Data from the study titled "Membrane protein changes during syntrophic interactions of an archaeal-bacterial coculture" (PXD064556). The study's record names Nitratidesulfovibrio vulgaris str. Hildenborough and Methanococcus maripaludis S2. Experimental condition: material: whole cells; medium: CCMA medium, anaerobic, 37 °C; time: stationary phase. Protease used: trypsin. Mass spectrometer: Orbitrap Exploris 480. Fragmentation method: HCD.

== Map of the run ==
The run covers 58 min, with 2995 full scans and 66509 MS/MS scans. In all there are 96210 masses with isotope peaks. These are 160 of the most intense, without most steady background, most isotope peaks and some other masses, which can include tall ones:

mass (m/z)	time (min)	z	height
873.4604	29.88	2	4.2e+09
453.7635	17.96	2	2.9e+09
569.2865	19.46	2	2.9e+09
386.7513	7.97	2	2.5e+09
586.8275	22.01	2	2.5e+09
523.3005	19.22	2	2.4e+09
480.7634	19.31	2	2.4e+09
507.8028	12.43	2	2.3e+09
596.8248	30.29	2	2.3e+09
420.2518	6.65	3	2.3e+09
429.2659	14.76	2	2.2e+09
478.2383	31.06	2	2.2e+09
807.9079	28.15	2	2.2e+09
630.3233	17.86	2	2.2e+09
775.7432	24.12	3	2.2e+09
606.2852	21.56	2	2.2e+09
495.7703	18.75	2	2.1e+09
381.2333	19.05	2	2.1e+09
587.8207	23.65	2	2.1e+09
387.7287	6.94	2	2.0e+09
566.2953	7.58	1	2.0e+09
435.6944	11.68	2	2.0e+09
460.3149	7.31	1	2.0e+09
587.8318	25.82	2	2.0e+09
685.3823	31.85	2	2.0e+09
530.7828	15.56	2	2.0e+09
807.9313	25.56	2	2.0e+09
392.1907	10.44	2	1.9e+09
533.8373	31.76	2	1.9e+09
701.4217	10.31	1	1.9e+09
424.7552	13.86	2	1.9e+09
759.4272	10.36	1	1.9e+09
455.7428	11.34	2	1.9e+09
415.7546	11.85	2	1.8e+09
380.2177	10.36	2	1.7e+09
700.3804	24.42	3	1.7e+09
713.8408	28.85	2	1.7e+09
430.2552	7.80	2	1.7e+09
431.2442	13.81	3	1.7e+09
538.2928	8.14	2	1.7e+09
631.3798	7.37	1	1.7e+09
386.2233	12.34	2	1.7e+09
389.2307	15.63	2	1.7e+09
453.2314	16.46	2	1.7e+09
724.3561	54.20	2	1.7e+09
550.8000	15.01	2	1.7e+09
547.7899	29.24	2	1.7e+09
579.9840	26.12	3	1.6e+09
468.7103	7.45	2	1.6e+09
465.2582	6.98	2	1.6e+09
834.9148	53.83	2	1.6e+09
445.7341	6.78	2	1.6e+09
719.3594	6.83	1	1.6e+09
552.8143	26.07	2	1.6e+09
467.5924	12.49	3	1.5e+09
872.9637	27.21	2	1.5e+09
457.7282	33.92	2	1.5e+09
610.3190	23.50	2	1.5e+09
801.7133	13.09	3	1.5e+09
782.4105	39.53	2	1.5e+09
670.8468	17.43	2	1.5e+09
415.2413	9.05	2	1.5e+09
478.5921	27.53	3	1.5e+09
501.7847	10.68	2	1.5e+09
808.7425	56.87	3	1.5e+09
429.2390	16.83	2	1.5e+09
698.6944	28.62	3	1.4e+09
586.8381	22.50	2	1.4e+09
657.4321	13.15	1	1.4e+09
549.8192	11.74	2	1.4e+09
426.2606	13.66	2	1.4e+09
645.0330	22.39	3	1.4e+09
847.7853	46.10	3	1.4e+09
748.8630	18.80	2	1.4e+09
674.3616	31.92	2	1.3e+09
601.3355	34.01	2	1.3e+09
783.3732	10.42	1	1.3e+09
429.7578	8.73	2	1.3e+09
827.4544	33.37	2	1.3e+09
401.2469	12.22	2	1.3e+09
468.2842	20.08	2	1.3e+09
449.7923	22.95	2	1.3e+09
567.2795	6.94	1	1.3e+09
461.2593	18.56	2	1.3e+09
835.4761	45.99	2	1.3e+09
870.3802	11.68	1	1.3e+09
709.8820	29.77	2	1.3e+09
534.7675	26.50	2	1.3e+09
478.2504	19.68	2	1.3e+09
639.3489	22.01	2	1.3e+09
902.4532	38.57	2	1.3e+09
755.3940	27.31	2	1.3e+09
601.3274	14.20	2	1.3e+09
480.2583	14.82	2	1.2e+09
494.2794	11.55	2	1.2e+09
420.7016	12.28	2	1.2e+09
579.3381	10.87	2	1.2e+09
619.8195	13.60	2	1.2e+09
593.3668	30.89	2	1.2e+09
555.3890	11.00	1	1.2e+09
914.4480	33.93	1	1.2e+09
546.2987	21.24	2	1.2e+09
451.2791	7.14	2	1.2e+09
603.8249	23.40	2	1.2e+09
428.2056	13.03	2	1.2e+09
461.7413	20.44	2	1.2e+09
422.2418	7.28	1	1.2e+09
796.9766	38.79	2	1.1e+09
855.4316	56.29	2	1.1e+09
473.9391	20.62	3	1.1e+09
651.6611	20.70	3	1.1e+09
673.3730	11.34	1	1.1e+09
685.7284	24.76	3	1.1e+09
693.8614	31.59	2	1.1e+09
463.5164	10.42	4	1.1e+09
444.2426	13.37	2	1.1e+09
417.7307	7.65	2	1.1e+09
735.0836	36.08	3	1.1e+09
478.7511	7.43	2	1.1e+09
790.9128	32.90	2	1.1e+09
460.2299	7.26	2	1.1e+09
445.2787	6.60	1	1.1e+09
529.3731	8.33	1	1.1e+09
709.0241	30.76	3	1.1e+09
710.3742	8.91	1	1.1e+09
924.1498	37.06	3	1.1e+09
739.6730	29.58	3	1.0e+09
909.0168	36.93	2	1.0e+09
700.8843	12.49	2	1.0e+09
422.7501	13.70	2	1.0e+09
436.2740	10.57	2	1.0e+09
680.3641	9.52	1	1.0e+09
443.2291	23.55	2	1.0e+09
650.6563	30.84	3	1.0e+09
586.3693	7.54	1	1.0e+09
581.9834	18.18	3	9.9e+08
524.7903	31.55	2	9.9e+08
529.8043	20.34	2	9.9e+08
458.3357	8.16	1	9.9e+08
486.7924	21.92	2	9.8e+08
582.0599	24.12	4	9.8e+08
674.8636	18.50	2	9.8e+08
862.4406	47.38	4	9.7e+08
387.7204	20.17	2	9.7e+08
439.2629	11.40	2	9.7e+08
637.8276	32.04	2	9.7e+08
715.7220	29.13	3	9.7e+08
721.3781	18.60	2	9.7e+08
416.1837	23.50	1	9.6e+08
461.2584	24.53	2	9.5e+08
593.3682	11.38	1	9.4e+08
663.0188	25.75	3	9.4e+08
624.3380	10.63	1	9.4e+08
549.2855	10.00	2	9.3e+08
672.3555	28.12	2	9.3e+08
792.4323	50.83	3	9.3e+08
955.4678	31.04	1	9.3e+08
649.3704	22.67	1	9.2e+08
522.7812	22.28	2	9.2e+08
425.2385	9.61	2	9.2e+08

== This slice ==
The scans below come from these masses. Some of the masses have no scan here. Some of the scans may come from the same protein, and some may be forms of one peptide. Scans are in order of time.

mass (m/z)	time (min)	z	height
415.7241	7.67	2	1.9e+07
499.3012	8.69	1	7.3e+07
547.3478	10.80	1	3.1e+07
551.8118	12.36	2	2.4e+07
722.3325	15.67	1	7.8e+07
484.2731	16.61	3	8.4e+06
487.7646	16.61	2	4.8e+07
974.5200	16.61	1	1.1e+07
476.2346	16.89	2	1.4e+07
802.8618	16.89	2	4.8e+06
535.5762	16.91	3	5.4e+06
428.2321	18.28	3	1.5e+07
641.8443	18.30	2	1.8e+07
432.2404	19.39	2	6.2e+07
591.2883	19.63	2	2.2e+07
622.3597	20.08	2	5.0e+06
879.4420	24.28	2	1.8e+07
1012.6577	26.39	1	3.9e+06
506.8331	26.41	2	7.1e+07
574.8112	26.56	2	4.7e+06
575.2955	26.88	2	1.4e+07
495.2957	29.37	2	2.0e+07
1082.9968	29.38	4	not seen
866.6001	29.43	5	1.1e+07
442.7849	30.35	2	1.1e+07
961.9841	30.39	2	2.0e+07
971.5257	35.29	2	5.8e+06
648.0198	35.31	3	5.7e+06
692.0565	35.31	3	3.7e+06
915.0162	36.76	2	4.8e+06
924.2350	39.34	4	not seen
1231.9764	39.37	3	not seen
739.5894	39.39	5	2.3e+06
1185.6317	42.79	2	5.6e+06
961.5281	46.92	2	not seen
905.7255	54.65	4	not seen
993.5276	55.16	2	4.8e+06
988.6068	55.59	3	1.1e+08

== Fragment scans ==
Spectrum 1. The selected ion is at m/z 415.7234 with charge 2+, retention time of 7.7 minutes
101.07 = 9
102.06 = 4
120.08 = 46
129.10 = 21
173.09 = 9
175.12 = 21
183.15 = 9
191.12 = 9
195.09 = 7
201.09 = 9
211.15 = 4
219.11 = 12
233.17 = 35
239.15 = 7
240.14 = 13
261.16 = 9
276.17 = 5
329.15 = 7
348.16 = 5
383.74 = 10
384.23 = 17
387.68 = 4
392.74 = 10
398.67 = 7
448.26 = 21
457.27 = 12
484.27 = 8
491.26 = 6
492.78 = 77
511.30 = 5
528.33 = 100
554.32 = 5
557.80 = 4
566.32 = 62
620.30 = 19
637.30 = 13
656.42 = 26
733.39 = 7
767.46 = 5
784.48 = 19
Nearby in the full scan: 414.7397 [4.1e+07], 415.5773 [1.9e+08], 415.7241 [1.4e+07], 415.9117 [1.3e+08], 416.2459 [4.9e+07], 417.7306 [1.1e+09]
Marked peaks:
y1 175.12
y6 620.30
a2 183.15
y7 733.39
y5 491.26
b2 211.15
E immonium 102.06
Best candidate: PIEGTASR (confidence 0.85) / another sequence or form (confidence 0.15)

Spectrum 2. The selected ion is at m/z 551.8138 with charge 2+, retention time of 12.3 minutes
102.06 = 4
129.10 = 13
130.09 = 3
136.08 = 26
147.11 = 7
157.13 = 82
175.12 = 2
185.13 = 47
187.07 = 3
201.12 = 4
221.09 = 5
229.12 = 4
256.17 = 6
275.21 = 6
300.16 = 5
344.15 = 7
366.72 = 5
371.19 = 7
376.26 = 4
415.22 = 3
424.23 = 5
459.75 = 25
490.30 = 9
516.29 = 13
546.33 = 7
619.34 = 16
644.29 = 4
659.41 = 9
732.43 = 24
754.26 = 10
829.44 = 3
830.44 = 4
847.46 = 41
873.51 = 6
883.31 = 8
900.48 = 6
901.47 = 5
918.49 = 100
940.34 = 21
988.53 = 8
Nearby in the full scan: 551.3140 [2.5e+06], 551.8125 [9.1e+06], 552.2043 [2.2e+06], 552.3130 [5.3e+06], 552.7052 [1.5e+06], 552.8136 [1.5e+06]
Marked peaks:
y8 918.49
a2 157.13
b2 185.13
y7 847.46
y8++ 459.75
y6 732.43
y5 619.34
y9++ 516.29
y1-H2O 129.10
y4 490.30
b4 371.19
y1 147.11
y8-H2O 900.48
y2 275.21
b3 256.17
y6++ 366.72
y7++ 424.23
int(LAD) 300.16
y8-NH3 901.47
y3 376.26
int(DL-CO) 201.12
int(DL) 229.12
y7-H2O 829.44
y1-NH3 130.09
y7-H2O++ 415.22
int(AD) 187.07
Best candidate: ALADLENTKK (confidence 0.99)

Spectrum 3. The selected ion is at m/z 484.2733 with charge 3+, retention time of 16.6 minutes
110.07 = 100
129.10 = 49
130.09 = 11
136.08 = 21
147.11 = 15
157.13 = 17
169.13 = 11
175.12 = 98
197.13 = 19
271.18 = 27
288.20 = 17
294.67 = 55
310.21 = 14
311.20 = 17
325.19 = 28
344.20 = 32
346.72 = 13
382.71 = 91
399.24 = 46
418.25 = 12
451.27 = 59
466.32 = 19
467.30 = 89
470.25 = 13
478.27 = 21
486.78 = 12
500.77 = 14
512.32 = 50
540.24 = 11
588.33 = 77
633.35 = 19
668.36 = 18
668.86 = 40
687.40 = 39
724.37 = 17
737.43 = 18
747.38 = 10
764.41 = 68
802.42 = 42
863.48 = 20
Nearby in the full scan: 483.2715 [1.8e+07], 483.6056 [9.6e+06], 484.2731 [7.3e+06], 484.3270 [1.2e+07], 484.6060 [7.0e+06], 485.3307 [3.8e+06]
Marked peaks:
H immonium 110.07
y1 175.12
b6++ 382.71
y4 588.33
b6 764.41
y3 451.27
y4++ 294.67
b4 512.32
b3 399.24
y6 802.42
y5 687.40
y5++ 344.20
b5++ 325.19
y2-NH3 271.18
Y immonium 136.08
parent-H2O+++ 478.27
b7 863.48
y2 288.20
b8++ 500.77
y7++ 470.25
b6-NH3 747.38
Best candidate: RLEIHDVHYLR (confidence 0.99)

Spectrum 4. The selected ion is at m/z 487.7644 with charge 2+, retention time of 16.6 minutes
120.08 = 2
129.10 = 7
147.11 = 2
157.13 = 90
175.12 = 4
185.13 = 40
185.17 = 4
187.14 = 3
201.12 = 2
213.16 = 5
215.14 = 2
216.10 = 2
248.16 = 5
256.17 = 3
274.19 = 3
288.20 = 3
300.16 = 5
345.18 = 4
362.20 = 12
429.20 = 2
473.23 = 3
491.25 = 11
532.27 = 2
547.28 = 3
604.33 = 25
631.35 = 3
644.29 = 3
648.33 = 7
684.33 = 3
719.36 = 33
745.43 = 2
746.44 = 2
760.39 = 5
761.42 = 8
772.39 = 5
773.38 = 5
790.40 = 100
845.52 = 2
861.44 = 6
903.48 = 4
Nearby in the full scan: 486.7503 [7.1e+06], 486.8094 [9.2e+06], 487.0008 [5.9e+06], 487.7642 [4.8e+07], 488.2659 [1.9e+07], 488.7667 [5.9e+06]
Against scan 2, this peptide measures about 128.10 Da lighter. Recurring here: that scan's b2, b3 and y1. Moved by the same mass: that scan's y3 to 248.16 (y2 here), y4 to 362.20 (y3 here), y5 to 491.25 (y4 here), y6 to 604.33 (y5 here), y7 to 719.36 (y6 here).
Marked peaks:
y7 790.40
a2 157.13
b2 185.13
y6 719.36
y5 604.33
y3 362.20
y4 491.25
y1-H2O 129.10
y7-H2O 772.39
int(LAD) 300.16
y2 248.16
y3-NH3 345.18
y8 903.48
y4-H2O 473.23
b3 256.17
int(ADLE) 429.20
y1 147.11
int(NT) 216.10
Best candidate: ALADLENTK (confidence 0.99)

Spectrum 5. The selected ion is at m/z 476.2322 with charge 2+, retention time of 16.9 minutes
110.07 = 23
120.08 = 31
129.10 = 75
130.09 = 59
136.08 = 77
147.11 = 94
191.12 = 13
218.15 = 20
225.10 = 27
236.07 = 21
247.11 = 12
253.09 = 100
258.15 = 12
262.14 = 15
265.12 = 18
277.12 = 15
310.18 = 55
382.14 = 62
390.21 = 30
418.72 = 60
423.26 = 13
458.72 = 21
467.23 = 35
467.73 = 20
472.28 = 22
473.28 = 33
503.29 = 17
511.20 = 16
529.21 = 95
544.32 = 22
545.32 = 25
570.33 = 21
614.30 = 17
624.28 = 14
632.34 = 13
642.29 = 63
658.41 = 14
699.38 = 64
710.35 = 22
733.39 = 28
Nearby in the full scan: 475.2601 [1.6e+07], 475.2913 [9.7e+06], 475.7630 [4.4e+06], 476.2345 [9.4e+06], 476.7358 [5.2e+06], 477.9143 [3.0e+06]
Marked peaks:
b2 253.09
b4 529.21
y1 147.11
Y immonium 136.08
y1-H2O 129.10
y5 699.38
b5 642.29
b3 382.14
y6++ 418.72
y1-NH3 130.09
y2 310.18
parent-H2O++ 467.23
F immonium 120.08
int(EFL) 390.21
a2 225.10
H immonium 110.07
y4 570.33
parent-NH3++ 467.73
a5 614.30
b4-H2O 511.20
int(EF) 277.12
b5-H2O 624.28
y3 423.26
Best candidate: DHEFLYK (confidence 0.90)

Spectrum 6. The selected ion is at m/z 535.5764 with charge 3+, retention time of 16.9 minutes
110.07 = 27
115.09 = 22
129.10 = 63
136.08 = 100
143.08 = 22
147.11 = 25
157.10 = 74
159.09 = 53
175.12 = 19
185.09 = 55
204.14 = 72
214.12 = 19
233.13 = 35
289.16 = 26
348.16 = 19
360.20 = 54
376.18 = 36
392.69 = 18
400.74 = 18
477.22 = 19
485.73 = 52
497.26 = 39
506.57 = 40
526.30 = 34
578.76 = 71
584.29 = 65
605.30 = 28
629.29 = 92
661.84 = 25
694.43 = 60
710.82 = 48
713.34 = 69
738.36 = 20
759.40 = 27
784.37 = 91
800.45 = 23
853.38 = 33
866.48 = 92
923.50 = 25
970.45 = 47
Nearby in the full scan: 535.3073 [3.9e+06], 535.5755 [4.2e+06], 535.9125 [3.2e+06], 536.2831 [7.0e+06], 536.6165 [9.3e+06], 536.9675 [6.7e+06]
Marked peaks:
Y immonium 136.08
y12++ 629.29
y8 784.37
a2 157.10
y11++ 578.76
y7 713.34
y6 584.29
b2 185.09
y4 360.20
W immonium 159.09
y9++ 485.73
y13++ 710.82
y9 970.45
y14+++ 506.57
y5 497.26
H immonium 110.07
y3 289.16
y1 175.12
b3 348.16
y9-NH3++ 477.22
y8++ 392.69
Best candidate: SPYTGEWAESHAGGR (confidence 0.99)

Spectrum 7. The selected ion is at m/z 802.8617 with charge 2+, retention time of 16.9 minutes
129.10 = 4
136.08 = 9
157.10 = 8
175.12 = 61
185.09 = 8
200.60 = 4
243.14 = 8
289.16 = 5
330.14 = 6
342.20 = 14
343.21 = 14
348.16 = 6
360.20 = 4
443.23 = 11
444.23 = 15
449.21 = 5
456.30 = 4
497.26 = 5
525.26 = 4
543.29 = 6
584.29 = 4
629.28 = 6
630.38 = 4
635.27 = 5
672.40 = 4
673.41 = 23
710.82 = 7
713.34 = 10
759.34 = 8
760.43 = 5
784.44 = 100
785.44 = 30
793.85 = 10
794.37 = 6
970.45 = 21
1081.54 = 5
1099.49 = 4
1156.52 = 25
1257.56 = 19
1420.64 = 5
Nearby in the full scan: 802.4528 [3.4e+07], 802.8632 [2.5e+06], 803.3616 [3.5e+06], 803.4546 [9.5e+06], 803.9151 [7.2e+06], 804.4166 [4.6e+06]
Same neutral mass as scan 6, at another charge and at about the same time. Recurring here: scan 6's y3, y4, y5, y6, y7, y9, y12++ and y13++.
Marked peaks:
y1 175.12
y11 1156.52
y9 970.45
y12 1257.56
parent-H2O++ 793.85
y7 713.34
Y immonium 136.08
y14++ 759.34
a2 157.10
b2 185.09
y13++ 710.82
y12++ 629.28
b3-H2O 330.14
b3 348.16
b6 635.27
y5 497.26
y13 1420.64
b4 449.21
y3 289.16
y4 360.20
y6 584.29
y10 1099.49
Best candidate: SPYTGEWAESHAGGR (confidence 0.99)

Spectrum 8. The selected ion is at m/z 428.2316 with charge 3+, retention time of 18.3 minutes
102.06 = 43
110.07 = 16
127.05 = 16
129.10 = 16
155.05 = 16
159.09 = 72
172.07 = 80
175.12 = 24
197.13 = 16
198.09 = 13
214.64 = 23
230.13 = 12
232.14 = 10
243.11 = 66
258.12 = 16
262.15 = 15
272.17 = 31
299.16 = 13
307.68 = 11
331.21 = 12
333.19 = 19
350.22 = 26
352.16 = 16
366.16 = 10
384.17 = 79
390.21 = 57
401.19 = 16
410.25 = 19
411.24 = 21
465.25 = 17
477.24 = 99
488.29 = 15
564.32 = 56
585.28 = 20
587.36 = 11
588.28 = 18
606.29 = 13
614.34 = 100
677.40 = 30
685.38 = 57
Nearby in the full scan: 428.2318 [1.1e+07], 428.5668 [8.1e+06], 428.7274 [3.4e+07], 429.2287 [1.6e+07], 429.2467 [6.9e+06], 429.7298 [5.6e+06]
Marked peaks:
y5 477.24
y4 390.21
b5 564.32
E immonium 102.06
b6 677.40
b3 350.22
y1 175.12
y3 333.19
y6-H2O 588.28
int(LHVD) 465.25
int(HVD) 352.16
H immonium 110.07
y2 262.15
y6 606.29
Best candidate: VLHVDLESGASR (confidence 0.99)
Further peaks fit a co-eluting peptide: GNAWPVGR, 2+, precursor 428.73. Ions: b2 172.07, y2 232.14, b3 243.11, y3 331.21, y5 614.34, y6 685.38

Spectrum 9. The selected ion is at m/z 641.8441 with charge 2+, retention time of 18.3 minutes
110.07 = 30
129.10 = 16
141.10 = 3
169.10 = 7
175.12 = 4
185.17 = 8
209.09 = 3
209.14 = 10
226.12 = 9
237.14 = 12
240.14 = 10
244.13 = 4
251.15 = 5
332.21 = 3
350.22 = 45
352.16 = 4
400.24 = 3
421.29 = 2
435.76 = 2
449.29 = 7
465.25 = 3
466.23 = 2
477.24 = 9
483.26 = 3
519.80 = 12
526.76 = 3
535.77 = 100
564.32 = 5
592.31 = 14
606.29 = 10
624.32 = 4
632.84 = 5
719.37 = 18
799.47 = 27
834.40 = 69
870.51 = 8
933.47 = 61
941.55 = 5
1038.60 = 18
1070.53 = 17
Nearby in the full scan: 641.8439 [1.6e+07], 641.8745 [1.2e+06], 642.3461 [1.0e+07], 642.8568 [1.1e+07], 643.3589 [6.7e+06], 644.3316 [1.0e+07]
The same neutral mass as scan 8, at another charge and at about the same time. Shared peaks include scan 8's b3, b5, y1, y5 and y6.
Marked peaks:
y10++ 535.77
y8 834.40
y9 933.47
b3 350.22
H immonium 110.07
y7 719.37
y10 1070.53
y11++ 592.31
int(HV) 237.14
int(HV-CO) 209.14
y6 606.29
y5 477.24
a2 185.17
b4 449.29
int(LH) 251.15
b5 564.32
parent-H2O++ 632.84
y1 175.12
int(HVD) 352.16
b3-H2O 332.21
y10-H2O++ 526.76
int(LHVD) 465.25
a4 421.29
Best candidate: VLHVDLESGASR (confidence 0.99)

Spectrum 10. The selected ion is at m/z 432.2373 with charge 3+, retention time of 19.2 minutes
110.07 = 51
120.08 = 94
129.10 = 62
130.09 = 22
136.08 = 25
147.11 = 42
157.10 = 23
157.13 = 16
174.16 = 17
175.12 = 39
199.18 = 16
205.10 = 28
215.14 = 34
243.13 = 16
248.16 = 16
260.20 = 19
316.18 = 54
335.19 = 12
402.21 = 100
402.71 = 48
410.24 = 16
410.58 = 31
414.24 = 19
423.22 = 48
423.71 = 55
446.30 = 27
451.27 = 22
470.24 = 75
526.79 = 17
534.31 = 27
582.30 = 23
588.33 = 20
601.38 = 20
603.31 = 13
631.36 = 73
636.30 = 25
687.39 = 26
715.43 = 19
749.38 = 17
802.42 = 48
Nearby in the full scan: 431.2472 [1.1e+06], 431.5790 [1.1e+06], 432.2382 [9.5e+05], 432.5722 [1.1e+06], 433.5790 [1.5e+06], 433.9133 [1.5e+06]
Compared with scan 3, the neutral mass is about 156.11 Da lighter. Shared peaks include scan 3's y1, y3, y4, y5, y6 and y7++. Moved by the same mass: scan 3's b3 to 243.13 (b2 here).
Marked peaks:
y7++ 470.24
H immonium 110.07
y6 802.42
y1 175.12
a2 215.14
y5 687.39
Y immonium 136.08
y9-H2O++ 582.30
y3 451.27
y4 588.33
y8++ 526.79
b2 243.13
Best candidate: LEIHDVHYLR (confidence 0.99)

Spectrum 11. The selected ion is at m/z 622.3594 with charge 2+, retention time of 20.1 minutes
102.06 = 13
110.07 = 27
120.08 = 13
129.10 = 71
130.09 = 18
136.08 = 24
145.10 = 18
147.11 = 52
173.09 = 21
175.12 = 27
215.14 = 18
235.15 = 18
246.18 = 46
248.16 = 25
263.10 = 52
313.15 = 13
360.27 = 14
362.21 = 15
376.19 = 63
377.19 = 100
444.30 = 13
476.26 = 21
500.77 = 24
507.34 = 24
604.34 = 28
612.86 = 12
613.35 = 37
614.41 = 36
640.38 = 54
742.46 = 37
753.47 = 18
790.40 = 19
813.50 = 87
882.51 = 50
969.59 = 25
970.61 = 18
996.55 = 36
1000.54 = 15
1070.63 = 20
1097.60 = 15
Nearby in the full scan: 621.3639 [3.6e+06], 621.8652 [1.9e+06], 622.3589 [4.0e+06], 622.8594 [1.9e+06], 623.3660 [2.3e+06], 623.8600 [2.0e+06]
Compared with scan 4, this peptide measures about 269.19 Da heavier. The peaks in common include that scan's y1, y2, y3 and y7.
Marked peaks:
y1-H2O 129.10
b6 640.38
y1 147.11
b8 882.51
parent-H2O++ 613.35
b9 996.55
y2 248.16
b5-H2O 507.34
y7 790.40
y1-NH3 130.09
b7 753.47
y3 362.21
b10 1097.60
E immonium 102.06
Best candidate: LRALADLENTK (confidence 0.99)

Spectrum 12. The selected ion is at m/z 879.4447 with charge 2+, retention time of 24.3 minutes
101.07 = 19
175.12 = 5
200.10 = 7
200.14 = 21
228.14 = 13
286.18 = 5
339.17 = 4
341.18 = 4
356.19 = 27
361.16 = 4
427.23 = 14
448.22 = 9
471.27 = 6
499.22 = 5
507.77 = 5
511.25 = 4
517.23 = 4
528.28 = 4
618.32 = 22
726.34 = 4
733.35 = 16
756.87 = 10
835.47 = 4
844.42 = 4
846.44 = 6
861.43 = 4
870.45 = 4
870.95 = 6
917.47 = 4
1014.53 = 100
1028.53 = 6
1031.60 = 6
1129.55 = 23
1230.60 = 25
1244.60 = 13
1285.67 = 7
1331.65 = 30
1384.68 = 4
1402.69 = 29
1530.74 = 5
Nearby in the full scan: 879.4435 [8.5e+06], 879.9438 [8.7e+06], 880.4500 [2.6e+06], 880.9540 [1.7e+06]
Marked peaks:
y10 1014.53
y13 1331.65
y14 1402.69
b3 356.19
y12 1230.60
y11 1129.55
y6 618.32
a2 200.14
Q immonium 101.07
y7 733.35
b4 427.23
b2 228.14
y15-H2O++ 756.87
y4 448.22
int(QA) 200.10
y8 846.44
y1 175.12
y15 1530.74
y10++ 507.77
y14-H2O 1384.68
y9 917.47
b5 528.28
b3-NH3 339.17
b5-NH3 511.25
b7-H2O 726.34
Best candidate: NLQATTDPAIDGISGER (confidence 0.99)

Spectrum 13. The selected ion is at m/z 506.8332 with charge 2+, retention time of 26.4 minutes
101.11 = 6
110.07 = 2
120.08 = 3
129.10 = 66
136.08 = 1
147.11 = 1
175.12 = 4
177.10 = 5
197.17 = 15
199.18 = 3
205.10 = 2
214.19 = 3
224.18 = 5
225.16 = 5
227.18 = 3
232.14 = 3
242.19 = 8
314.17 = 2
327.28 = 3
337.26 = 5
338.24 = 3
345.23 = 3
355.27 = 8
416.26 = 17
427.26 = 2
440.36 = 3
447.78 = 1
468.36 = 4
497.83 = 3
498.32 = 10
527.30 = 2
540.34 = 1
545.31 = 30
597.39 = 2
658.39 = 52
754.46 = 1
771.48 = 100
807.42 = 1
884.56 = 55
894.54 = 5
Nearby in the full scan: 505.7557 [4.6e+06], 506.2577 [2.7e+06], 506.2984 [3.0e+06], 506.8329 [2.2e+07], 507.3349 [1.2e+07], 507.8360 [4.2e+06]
Marked peaks:
y7 771.48
y8 884.56
y6 658.39
y5 545.31
y4 416.26
parent-NH3++ 498.32
b2 242.19
b3 355.27
a1 101.11
b2-NH3 225.16
b2-H2O 224.18
b3-H2O 337.26
b4 468.36
y1 175.12
int(LL) 227.18
parent-H2O++ 497.83
int(LL-CO) 199.18
b3-NH3 338.24
y2 232.14
y3 345.23
a2 214.19
a4 440.36
a3 327.28
int(LLEA) 427.26
y5-H2O 527.30
int(LEA) 314.17
y7-NH3 754.46
Best candidate: KLLLEALGR (confidence 0.99)

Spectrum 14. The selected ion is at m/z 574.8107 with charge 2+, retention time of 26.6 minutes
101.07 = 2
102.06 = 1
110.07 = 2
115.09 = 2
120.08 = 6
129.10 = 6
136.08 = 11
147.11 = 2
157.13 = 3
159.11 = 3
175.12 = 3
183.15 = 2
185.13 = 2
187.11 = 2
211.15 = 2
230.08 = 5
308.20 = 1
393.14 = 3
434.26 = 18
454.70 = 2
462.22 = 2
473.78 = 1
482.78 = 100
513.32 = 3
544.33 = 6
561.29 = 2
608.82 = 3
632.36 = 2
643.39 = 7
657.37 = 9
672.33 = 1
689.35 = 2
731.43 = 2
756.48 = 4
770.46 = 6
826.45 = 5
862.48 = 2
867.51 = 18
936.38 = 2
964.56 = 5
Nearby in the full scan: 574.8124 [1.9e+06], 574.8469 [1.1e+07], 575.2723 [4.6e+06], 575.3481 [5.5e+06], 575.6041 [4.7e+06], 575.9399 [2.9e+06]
Marked peaks:
Y immonium 136.08
y6 643.39
y5 544.33
b2 230.08
y7 756.48
b3 393.14
y1 175.12
Best candidate: DNYLVGVVNR (confidence 0.99)
Further peaks fit a co-eluting peptide: ALPPLGSPAGLR, 2+, precursor 574.85. Ions: b2 185.13, y5 513.32, y7 657.37, y8 770.46, y9 867.51, y10 964.56

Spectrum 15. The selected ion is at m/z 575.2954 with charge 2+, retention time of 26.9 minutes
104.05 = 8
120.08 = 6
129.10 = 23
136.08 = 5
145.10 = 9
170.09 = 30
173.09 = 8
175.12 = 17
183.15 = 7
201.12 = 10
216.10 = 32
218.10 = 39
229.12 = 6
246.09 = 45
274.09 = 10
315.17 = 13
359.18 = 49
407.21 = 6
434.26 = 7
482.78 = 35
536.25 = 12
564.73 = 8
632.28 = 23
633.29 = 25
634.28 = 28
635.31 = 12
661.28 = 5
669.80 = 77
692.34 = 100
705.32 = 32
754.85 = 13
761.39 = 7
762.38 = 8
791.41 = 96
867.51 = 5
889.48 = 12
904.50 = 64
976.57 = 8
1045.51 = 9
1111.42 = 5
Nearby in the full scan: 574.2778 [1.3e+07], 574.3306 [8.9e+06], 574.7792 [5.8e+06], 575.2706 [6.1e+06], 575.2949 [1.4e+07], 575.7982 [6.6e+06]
Marked peaks:
y6 692.34
y7 791.41
y8 904.50
b3 359.18
b2 246.09
a2 218.10
y1 175.12
y4 536.25
M immonium 104.05
y3 407.21
Best candidate: NMLVGVEMTR (confidence 0.99)

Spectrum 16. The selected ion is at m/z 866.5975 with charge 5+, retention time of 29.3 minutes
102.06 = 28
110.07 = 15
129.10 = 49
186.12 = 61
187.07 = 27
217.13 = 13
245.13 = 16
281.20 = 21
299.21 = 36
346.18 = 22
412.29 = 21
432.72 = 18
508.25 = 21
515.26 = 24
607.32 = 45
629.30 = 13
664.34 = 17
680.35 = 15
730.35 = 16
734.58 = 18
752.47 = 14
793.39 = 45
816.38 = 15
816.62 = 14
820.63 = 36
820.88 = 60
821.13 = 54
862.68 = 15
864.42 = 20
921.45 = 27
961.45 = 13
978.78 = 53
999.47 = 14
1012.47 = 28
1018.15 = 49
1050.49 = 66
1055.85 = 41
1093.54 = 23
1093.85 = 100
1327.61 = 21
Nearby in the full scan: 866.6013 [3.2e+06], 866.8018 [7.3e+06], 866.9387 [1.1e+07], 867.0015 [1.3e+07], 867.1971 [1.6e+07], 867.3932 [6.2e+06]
Marked peaks:
b11 1050.49
y26+++ 978.78
y1-H2O 129.10
b6 607.32
b8 793.39
y27+++ 1012.47
E immonium 102.06
b10 921.45
int(PFT) 346.18
b5 508.25
b9 864.42
b9++ 432.72
b7 664.34
H immonium 110.07
y6 680.35
Best candidate: HGLEAVGEAGEPFTPELHEAMSHEDRGDMPADHVATVMMK (confidence 0.90)

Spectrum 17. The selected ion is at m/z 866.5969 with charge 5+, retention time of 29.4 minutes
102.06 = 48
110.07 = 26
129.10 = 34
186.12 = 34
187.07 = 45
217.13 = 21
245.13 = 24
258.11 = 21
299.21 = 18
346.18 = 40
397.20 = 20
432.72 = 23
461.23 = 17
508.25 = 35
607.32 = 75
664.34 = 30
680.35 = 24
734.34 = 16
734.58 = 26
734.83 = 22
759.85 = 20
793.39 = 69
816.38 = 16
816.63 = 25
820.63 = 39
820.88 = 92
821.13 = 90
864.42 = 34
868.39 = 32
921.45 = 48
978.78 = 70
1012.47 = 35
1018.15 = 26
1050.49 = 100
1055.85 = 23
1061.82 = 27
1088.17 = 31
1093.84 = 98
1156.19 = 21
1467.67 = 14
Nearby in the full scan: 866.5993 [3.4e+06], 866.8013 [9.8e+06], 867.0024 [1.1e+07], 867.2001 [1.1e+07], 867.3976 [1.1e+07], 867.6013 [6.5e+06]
Same precursor as scan 16 and at about the same time. Recurring here: that scan's b8, b9, b9++, b10, b11, y6, y26+++ and y27+++.
Marked peaks:
b11 1050.49
b6 607.32
y26+++ 978.78
b8 793.39
b10 921.45
E immonium 102.06
int(GE) 187.07
int(PFT) 346.18
y27+++ 1012.47
b5 508.25
b9 864.42
y1-H2O 129.10
b7 664.34
H immonium 110.07
int(PF) 245.13
y6 680.35
b9++ 432.72
int(PF-CO) 217.13
int(GEA) 258.11
b8++ 397.20
b10++ 461.23
y26++ 1467.67
Best candidate: HGLEAVGEAGEPFTPELHEAMSHEDRGDMPADHVATVMMK (confidence 0.90)

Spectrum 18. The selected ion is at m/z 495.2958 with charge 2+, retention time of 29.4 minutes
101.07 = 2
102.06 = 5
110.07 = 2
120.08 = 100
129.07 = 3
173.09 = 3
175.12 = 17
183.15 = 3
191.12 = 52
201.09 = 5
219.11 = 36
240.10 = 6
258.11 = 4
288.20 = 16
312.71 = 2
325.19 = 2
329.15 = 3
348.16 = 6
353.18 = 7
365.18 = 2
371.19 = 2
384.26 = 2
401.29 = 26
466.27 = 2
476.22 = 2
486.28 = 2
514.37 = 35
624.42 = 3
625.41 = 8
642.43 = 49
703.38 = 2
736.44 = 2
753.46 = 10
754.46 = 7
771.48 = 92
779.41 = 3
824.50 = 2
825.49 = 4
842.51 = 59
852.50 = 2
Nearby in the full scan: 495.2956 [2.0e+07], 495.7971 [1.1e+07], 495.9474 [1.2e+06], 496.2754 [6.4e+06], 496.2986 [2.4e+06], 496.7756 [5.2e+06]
Marked peaks:
F immonium 120.08
y6 771.48
y7 842.51
a2 191.12
y5 642.43
b2 219.11
y4 514.37
y3 401.29
y1 175.12
y2 288.20
y6-H2O 753.46
y5-NH3 625.41
int(EQL-H2O) 353.18
b3 348.16
int(EQ-H2O) 240.10
E immonium 102.06
int(AE) 201.09
y7-NH3 825.49
int(EQ) 258.11
int(AE-CO) 173.09
int(AEQ) 329.15
int(EQL) 371.19
y7-H2O 824.50
b4 476.22
Q immonium 101.07
y3-NH3 384.26
Best candidate: FAEQLLLR (confidence 0.99)

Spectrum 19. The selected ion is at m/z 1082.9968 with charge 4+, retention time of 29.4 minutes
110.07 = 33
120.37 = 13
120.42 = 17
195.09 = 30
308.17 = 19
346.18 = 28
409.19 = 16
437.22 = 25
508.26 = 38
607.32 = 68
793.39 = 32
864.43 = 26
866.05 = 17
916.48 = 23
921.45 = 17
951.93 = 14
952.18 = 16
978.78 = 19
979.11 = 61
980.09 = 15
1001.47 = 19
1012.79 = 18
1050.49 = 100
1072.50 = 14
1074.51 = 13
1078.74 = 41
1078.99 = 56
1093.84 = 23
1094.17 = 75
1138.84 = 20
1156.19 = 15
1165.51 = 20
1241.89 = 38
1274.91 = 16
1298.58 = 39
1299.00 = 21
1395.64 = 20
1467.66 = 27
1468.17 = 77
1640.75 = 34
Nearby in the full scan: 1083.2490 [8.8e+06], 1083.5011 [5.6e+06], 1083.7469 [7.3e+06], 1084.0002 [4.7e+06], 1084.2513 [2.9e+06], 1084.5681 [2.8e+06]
The same neutral mass as scan 16, at another charge and at about the same time. The peaks in common include that scan's b5, b6, b8, b9, b10, b11 and y26+++.
Marked peaks:
b11 1050.49
y26++ 13C 1468.17
y29+++ 13C 1094.17
b6 607.32
y26+++ 13C 979.11
parent-NH3++++ 13C 1078.99
parent-NH3++++ 1078.74
b5 508.26
H immonium 110.07
b8 793.39
b2 195.09
int(PFT) 346.18
y26++ 1467.66
b9 864.43
b4 437.22
y29+++ 1093.84
y8 916.48
b3 308.17
y26+++ 978.78
b10 921.45
y3 409.19
y17++ 951.93
Best candidate: HGLEAVGEAGEPFTPELHEAMSHEDRGDMPADHVATVMMK (confidence 0.90)

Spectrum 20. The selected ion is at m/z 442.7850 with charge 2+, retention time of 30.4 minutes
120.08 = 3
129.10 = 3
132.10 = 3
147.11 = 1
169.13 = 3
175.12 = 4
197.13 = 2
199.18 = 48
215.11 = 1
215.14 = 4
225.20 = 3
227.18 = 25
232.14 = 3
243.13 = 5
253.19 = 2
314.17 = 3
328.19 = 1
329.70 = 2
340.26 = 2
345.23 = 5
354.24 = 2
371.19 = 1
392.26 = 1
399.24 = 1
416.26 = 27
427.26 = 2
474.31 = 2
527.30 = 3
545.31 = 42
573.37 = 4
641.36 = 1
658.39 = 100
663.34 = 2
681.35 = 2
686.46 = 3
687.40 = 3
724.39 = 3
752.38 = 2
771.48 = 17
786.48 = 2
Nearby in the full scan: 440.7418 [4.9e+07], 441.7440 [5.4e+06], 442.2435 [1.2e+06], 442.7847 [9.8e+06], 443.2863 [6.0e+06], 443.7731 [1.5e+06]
Against scan 13, the neutral mass is about 128.10 Da lighter. Recurring here: scan 13's y1, y2, y3, y4, y5, y6 and y7. Shifted by that mass: scan 13's b3 to 227.18 (b2 here), b4 to 340.26 (b3 here).
Marked peaks:
y6 658.39
a2 199.18
y5 545.31
y4 416.26
b2 227.18
y7 771.48
y3 345.23
int(LE) 243.13
int(LE-CO) 215.14
y1 175.12
int(LEA) 314.17
y5-H2O 527.30
y2 232.14
y6++ 329.70
int(LLEA) 427.26
b3 340.26
y2-NH3 215.11
y6-NH3 641.36
int(EALG) 371.19
Best candidate: LLLEALGR (confidence 0.99)

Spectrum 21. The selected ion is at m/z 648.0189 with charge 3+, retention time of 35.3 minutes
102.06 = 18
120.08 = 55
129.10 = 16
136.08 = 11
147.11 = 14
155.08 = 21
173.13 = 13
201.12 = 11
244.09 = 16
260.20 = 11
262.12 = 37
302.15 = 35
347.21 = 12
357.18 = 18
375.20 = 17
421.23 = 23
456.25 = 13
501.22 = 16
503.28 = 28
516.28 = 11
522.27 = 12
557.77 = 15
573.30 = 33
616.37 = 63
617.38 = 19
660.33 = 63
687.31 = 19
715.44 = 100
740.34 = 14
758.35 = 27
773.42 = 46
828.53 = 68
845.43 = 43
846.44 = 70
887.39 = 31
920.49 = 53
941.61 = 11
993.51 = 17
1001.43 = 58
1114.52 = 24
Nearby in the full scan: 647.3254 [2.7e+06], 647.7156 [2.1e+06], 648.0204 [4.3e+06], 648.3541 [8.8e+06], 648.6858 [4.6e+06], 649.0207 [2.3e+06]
Marked peaks:
y6 715.44
y7 828.53
y5 616.37
b9 1001.43
b8 887.39
y4 503.28
b7 758.35
b10 1114.52
b6 687.31
int(ENL) 357.18
E immonium 102.06
int(EN) 244.09
y1-H2O 129.10
b9++ 501.22
b10++ 557.77
b7-H2O 740.34
y1 147.11
int(VLNE) 456.25
Y immonium 136.08
y8 941.61
y2 260.20
Best candidate: YHDLGTAENLLVLNELK (confidence 0.99)

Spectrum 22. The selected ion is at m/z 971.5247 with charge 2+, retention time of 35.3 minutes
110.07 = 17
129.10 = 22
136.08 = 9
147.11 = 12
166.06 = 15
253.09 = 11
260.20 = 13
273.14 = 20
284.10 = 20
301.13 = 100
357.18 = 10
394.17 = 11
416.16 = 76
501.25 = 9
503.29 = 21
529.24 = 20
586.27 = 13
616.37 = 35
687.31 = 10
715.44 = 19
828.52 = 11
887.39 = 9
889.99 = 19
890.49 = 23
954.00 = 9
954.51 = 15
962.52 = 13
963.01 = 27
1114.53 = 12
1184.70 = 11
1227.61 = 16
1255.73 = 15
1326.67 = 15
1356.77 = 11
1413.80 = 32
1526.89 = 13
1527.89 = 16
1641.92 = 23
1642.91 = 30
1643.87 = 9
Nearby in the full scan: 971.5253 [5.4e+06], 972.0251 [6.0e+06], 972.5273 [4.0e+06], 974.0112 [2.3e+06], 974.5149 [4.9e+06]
The same neutral mass as scan 21, in a different charge state and at about the same time. Shared peaks include that scan's b8, b10, y1, y2, y4, y5, y6 and y7.
Marked peaks:
b2 301.13
b3 416.16
y5 616.37
y13 1413.80
parent-NH3++ 963.01
y16++ 13C 890.49
y15 1641.92
y1-H2O 129.10
y4 503.29
a2 273.14
b4 529.24
y6 715.44
y16++ 889.99
H immonium 110.07
y14 13C 1527.89
b11 1227.61
y11 1255.73
b12 1326.67
y14 1526.89
y2 260.20
b5 586.27
parent-H2O++ 962.52
y1 147.11
b10 1114.53
int(HD) 253.09
y7 828.52
y12 1356.77
y10 1184.70
b6 687.31
int(ENL) 357.18
Y immonium 136.08
a4 501.25
b8 887.39
Best candidate: YHDLGTAENLLVLNELK (confidence 0.99)

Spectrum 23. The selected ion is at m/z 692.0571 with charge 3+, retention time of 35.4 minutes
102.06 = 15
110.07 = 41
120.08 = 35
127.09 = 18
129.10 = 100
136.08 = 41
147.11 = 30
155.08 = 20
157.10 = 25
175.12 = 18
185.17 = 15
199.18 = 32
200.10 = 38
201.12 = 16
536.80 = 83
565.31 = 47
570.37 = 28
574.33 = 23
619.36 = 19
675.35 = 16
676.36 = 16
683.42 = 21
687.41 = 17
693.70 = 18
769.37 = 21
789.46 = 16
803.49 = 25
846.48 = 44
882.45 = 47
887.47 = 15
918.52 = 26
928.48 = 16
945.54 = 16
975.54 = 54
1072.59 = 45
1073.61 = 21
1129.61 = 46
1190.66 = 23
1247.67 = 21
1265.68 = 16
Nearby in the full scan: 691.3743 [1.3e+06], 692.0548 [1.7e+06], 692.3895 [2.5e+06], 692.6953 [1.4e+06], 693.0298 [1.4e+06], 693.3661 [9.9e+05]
Marked peaks:
y1-H2O 129.10
y10++ 536.80
y9 975.54
y11++ 565.31
y11 1129.61
y10 1072.59
b8 846.48
Y immonium 136.08
y1 147.11
y8 918.52
int(GV) 157.10
y7 803.49
int(GP) 155.08
int(GP-CO) 127.09
b6 676.36
b9 945.54
b7 789.46
Best candidate: VDKIYGIGVGPGDTDLLTLK (confidence 0.90)

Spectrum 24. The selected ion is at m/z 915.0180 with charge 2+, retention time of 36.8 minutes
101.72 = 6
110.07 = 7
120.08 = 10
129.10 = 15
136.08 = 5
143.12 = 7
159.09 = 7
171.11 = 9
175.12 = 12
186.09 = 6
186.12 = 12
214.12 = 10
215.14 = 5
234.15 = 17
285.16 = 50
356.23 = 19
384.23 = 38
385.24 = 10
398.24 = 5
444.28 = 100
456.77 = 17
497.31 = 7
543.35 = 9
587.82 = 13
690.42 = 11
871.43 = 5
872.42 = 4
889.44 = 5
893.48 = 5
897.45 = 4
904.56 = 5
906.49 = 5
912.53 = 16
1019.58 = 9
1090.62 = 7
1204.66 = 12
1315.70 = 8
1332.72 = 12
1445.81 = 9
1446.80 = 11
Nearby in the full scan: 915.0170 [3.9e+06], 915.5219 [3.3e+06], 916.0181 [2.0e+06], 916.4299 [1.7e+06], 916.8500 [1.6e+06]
Marked peaks:
y4 444.28
b3 285.16
b4 384.23
a4 356.23
y2 234.15
y1-H2O 129.10
int(VN-CO) 186.12
y12 1332.72
y11 1204.66
y6 690.42
int(VN) 214.12
F immonium 120.08
y13 1445.81
y5 543.35
y9 1019.58
b2 171.11
y12-NH3 1315.70
y10 1090.62
b5 497.31
a2 143.12
int(NA) 186.09
y8 904.56
int(TI) 215.14
Best candidate: AVNVIQNADTIFVPISK (confidence 0.99)

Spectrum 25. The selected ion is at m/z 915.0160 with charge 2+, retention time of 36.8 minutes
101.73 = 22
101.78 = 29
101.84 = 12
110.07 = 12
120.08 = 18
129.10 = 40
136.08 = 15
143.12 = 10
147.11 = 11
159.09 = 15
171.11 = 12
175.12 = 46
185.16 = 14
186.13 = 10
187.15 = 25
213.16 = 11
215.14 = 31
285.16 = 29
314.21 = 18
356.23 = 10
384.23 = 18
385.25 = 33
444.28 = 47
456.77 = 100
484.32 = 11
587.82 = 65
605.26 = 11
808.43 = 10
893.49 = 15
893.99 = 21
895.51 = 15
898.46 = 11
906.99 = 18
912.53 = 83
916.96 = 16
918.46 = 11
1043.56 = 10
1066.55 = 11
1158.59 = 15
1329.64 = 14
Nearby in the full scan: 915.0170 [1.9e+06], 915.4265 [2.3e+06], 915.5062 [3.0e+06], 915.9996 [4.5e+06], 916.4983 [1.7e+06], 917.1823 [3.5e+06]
Same precursor as scan 24 and at about the same time. Shared peaks include scan 24's b2, b3, b4 and y4.
Marked peaks:
y4 444.28
y1-H2O 129.10
b3 285.16
b4 384.23
F immonium 120.08
b2 171.11
y1 147.11
a4 356.23
a2 143.12
Best candidate: AVNVIQNADTIFVPISK (confidence 0.90)
Further peaks fit a co-eluting peptide: TIVAVGDFDPERLIER, 2+, precursor 915.50. Ions: y1 175.12, b2 215.14, b3 314.21, b4 385.25, b5 484.32, y7 912.53, b9 918.46

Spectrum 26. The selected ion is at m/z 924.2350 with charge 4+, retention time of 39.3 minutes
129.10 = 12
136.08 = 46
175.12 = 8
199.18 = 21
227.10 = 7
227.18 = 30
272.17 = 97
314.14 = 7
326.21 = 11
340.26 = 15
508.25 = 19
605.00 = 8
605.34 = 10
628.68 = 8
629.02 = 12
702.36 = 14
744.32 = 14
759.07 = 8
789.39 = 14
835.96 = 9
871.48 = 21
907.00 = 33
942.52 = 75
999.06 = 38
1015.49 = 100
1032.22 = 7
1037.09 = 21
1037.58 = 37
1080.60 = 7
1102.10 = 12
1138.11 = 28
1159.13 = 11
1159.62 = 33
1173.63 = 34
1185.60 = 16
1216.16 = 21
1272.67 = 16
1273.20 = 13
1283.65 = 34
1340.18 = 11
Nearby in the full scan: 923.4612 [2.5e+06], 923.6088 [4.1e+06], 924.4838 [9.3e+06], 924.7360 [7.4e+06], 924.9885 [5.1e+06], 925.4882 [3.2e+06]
Marked peaks:
y9 1015.49
y2 272.17
b19++ 942.52
Y immonium 136.08
b20++ 999.06
b23++ 1173.63
b18++ 907.00
int(LL) 227.18
b22++ 1138.11
b17++ 871.48
int(LL-CO) 199.18
y9++ 508.25
y11 1185.60
y7 789.39
y6 702.36
b19+++ 13C 629.02
b18+++ 13C 605.34
b16++ 835.96
b19+++ 628.68
b18+++ 605.00
y1 175.12
b22+++ 759.07
int(PE) 227.10
b21++ 1080.60
int(PES) 314.14
Best candidate: VLLFEGRPHHLGGSGLAAALYDAYGLPESPAFDPR (confidence 0.90)

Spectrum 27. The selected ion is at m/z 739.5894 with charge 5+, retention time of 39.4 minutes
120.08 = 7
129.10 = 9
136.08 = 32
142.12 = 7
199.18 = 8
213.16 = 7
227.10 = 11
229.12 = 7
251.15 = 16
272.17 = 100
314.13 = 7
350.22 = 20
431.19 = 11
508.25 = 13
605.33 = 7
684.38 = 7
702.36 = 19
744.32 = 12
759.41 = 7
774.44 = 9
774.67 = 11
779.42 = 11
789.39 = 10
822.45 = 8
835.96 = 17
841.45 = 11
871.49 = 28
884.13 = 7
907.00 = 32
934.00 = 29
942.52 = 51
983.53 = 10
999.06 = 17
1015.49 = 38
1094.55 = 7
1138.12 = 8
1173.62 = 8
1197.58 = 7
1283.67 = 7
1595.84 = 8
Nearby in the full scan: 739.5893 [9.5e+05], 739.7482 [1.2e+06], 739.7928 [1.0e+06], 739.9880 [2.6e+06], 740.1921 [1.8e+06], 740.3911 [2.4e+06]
The same neutral mass as scan 26, at another charge and at about the same time. Recurring here: that scan's b20++, b22++, b23++, y2, y6, y7, y9 and y9++.
Marked peaks:
y2 272.17
b19++ 942.52
y9 1015.49
Y immonium 136.08
b18++ 907.00
b19-NH3++ 934.00
b17++ 871.49
y6 702.36
b16++ 835.96
b20++ 999.06
int(HL) 251.15
y9++ 508.25
int(PE) 227.10
b15++ 779.42
int(PAFD) 431.19
y7 789.39
b23++ 1173.62
b22++ 1138.12
b25++ 1283.67
b2 213.16
int(PES) 314.13
F immonium 120.08
Best candidate: VLLFEGRPHHLGGSGLAAALYDAYGLPESPAFDPR (confidence 0.90)

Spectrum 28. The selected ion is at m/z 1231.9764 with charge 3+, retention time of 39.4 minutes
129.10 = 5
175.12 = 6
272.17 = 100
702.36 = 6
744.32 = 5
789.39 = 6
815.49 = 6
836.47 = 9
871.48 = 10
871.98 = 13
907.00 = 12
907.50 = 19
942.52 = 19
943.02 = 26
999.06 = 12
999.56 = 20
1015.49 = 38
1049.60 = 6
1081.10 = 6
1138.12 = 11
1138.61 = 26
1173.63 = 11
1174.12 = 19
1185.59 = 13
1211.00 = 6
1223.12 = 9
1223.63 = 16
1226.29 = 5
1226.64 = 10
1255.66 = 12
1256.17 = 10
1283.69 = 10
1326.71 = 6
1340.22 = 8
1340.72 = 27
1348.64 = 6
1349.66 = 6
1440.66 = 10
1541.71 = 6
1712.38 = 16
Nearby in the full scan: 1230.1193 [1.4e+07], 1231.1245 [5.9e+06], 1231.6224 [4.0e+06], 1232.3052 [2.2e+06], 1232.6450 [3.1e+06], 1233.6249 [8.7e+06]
The same neutral mass as scan 27, at another charge and at about the same time. Recurring here: scan 27's b20++, b22++, b23++, b25++, y2, y6, y7 and y9.
Marked peaks:
y2 272.17
y9 1015.49
b19++ 13C 943.02
b20++ 13C 999.56
b23++ 13C 1174.12
b19++ 942.52
b18++ 13C 907.50
b17++ 13C 871.98
y11 1185.59
b18++ 907.00
b20++ 999.06
b22++ 1138.12
b23++ 1173.63
b17++ 871.48
b25++ 1283.69
b26++ 1340.22
y1 175.12
y6 702.36
y12 1348.64
y7 789.39
b9 1049.60
b7 815.49
parent-NH3+++ 1226.29
Best candidate: VLLFEGRPHHLGGSGLAAALYDAYGLPESPAFDPR (confidence 0.90)

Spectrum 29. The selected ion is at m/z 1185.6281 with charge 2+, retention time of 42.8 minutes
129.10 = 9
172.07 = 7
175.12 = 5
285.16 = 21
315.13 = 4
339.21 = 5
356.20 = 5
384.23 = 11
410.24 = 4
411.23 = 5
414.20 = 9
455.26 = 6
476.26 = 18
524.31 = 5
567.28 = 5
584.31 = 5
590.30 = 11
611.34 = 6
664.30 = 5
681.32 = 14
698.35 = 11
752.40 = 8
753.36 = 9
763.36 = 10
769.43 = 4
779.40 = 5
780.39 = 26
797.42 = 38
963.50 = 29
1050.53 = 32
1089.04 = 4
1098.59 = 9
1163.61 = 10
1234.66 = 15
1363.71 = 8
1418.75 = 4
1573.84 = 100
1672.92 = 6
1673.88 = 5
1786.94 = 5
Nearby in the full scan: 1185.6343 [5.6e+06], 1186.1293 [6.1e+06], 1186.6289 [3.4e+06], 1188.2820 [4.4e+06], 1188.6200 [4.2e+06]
Marked peaks:
b9 1163.61
y7 753.36
y1-H2O 129.10
Best candidate: RLEIHDVHYLRGQDVFTSGK (confidence 0.60) / another sequence or form (confidence 0.40)

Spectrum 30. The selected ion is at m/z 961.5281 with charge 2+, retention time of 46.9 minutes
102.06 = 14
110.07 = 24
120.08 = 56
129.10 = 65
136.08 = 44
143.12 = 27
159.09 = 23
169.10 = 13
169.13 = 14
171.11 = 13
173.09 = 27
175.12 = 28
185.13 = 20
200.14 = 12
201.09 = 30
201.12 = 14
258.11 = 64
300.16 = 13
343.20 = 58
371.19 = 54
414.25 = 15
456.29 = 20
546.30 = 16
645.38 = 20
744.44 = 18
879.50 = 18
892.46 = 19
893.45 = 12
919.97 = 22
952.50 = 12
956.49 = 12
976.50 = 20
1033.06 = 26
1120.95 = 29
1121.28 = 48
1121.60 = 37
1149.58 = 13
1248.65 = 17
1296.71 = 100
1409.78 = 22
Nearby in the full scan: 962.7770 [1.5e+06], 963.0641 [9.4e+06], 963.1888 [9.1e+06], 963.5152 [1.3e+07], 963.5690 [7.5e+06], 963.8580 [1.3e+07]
Marked peaks: no ion series assigned
Best candidate: no confident match

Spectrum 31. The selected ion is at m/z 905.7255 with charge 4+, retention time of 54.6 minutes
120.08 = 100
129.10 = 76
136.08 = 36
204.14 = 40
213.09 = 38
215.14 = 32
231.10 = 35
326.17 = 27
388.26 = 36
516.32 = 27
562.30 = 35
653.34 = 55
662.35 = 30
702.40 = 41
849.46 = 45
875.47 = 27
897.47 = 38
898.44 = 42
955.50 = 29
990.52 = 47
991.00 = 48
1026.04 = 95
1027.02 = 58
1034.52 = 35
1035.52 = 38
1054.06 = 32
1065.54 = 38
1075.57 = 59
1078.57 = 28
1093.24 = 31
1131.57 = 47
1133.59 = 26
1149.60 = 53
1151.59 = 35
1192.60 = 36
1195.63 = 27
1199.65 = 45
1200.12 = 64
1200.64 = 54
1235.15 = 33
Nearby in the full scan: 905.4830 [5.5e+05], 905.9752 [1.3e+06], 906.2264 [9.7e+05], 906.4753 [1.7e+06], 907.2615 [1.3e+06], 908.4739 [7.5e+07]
Marked peaks:
F immonium 120.08
y19++ 1026.04
y1-H2O 129.10
y20++ 1075.57
b13-H2O++ 653.34
y18++ 990.52
y7 849.46
y16++ 898.44
y6 702.40
y2 204.14
b29+++ 1035.52
y9 1065.54
b2-H2O 213.09
y4 388.26
b11 1151.59
b10-H2O 1034.52
b2 231.10
y23++ 1235.15
int(TL) 215.14
b13++ 662.35
y5 516.32
b3-H2O 326.17
b11-H2O 1133.59
Best candidate: ETLGPVHFGNVATFVAALHHLANGTSEFWQALGK (confidence 0.90)

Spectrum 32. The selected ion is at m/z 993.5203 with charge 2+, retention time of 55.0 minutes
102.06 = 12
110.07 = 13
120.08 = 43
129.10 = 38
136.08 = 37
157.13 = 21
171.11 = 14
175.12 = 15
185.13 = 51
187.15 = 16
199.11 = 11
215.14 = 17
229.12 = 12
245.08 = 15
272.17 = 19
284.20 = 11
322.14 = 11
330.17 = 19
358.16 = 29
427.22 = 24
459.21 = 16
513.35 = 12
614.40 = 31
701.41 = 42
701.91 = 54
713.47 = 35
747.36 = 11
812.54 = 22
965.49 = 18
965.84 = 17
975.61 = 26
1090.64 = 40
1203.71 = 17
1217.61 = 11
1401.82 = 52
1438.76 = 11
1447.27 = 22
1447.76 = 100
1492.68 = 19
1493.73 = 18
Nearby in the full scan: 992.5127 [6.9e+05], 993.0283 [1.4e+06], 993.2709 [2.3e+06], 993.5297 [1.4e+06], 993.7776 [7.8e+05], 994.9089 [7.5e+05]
Marked peaks:
F immonium 120.08
y1-H2O 129.10
Y immonium 136.08
b3 358.16
a3 330.17
b2 229.12
E immonium 102.06
Best candidate: DLEKYLEEFDTLIVMK (confidence 0.60) / another sequence or form (confidence 0.40)

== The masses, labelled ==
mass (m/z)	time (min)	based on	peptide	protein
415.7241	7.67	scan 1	PIEGTASR	Aldehyde:ferredoxin oxidoreductase, tungsten-containing, putative (Q72E91)
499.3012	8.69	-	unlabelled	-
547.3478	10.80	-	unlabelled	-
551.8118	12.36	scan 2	ALADLENTKK	grpE
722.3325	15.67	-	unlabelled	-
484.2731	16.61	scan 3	RLEIHDVHYLR	Aldehyde:ferredoxin oxidoreductase, tungsten-containing, putative (Q72E91)
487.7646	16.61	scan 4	ALADLENTK	grpE
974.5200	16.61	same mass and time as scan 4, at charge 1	ALADLENTK	grpE
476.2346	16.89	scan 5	DHEFLYK	Aldehyde:ferredoxin oxidoreductase, tungsten-containing, putative (Q72E91)
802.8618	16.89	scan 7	SPYTGEWAESHAGGR	Aldehyde:ferredoxin oxidoreductase, tungsten-containing, putative (Q72E91)
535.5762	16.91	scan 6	SPYTGEWAESHAGGR	Aldehyde:ferredoxin oxidoreductase, tungsten-containing, putative (Q72E91)
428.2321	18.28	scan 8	VLHVDLESGASR	Aldehyde:ferredoxin oxidoreductase, tungsten-containing, putative (Q72E91)
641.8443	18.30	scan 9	VLHVDLESGASR	Aldehyde:ferredoxin oxidoreductase, tungsten-containing, putative (Q72E91)
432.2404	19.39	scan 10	LEIHDVHYLR	Aldehyde:ferredoxin oxidoreductase, tungsten-containing, putative (Q72E91)
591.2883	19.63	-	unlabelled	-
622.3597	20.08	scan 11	LRALADLENTK	grpE
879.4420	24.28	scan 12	NLQATTDPAIDGISGER	Aldehyde:ferredoxin oxidoreductase, tungsten-containing, putative (Q72E91)
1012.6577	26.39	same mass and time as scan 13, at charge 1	KLLLEALGR	grpE
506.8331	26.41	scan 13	KLLLEALGR	grpE
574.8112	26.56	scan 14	DNYLVGVVNR	cbiL
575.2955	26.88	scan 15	NMLVGVEMTR	grpE
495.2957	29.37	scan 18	FAEQLLLR	Aldehyde:ferredoxin oxidoreductase, tungsten-containing, putative (Q72E91)
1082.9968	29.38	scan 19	HGLEAVGEAGEPFTPELHEAMSHEDRGDMPADHVATVMMK	grpE
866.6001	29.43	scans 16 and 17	HGLEAVGEAGEPFTPELHEAMSHEDRGDMPADHVATVMMK	grpE
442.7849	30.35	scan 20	LLLEALGR	grpE
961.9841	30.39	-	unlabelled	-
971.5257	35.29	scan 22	YHDLGTAENLLVLNELK	Aldehyde:ferredoxin oxidoreductase, tungsten-containing, putative (Q72E91)
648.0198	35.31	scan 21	YHDLGTAENLLVLNELK	Aldehyde:ferredoxin oxidoreductase, tungsten-containing, putative (Q72E91)
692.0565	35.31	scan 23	VDKIYGIGVGPGDTDLLTLK	cbiL
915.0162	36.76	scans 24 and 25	AVNVIQNADTIFVPISK	cbiL
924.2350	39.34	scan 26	VLLFEGRPHHLGGSGLAAALYDAYGLPESPAFDPR	Aldehyde:ferredoxin oxidoreductase, tungsten-containing, putative (Q72E91)
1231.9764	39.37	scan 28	VLLFEGRPHHLGGSGLAAALYDAYGLPESPAFDPR	Aldehyde:ferredoxin oxidoreductase, tungsten-containing, putative (Q72E91)
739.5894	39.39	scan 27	VLLFEGRPHHLGGSGLAAALYDAYGLPESPAFDPR	Aldehyde:ferredoxin oxidoreductase, tungsten-containing, putative (Q72E91)
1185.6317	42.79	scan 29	RLEIHDVHYLRGQDVFTSGK (uncertain)	Aldehyde:ferredoxin oxidoreductase, tungsten-containing, putative (Q72E91), if the peptide is right
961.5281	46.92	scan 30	unlabelled	-
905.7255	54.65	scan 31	ETLGPVHFGNVATFVAALHHLANGTSEFWQALGK	Aldehyde:ferredoxin oxidoreductase, tungsten-containing, putative (Q72E91)
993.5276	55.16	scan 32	DLEKYLEEFDTLIVMK (uncertain)	cbiL, if the peptide is right
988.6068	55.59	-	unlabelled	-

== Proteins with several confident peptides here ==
- Scans 1, 3, 5, 6, 7, 8, 9, 10, 12, 18, 21, 22, 26, 27, 28 and 31: 11 peptides of Aldehyde:ferredoxin oxidoreductase, tungsten-containing, putative (DVU_0687, Q72E91, Nitratidesulfovibrio vulgaris). These scans cover residues 9-63, 89-103, 134-144, 245-261, 267-291, 315-321 and 382-415 of its 594 residues. Scan 29 may belong here too.
- Scans 2, 4, 11, 13, 15, 16, 17, 19 and 20: 7 peptides of Protein GrpE (grpE, Q72DW7, Nitratidesulfovibrio vulgaris). These scans cover residues 58-69 and 112-170 of its 191 residues.
- Scans 14, 23, 24 and 25: 3 peptides of Precorrin-2 C-20 methyltransferase (cbiL, Q6M0F2, Methanococcus maripaludis). These scans cover residues 2-38 and 185-194 of its 228 residues. Scan 32 may belong here too.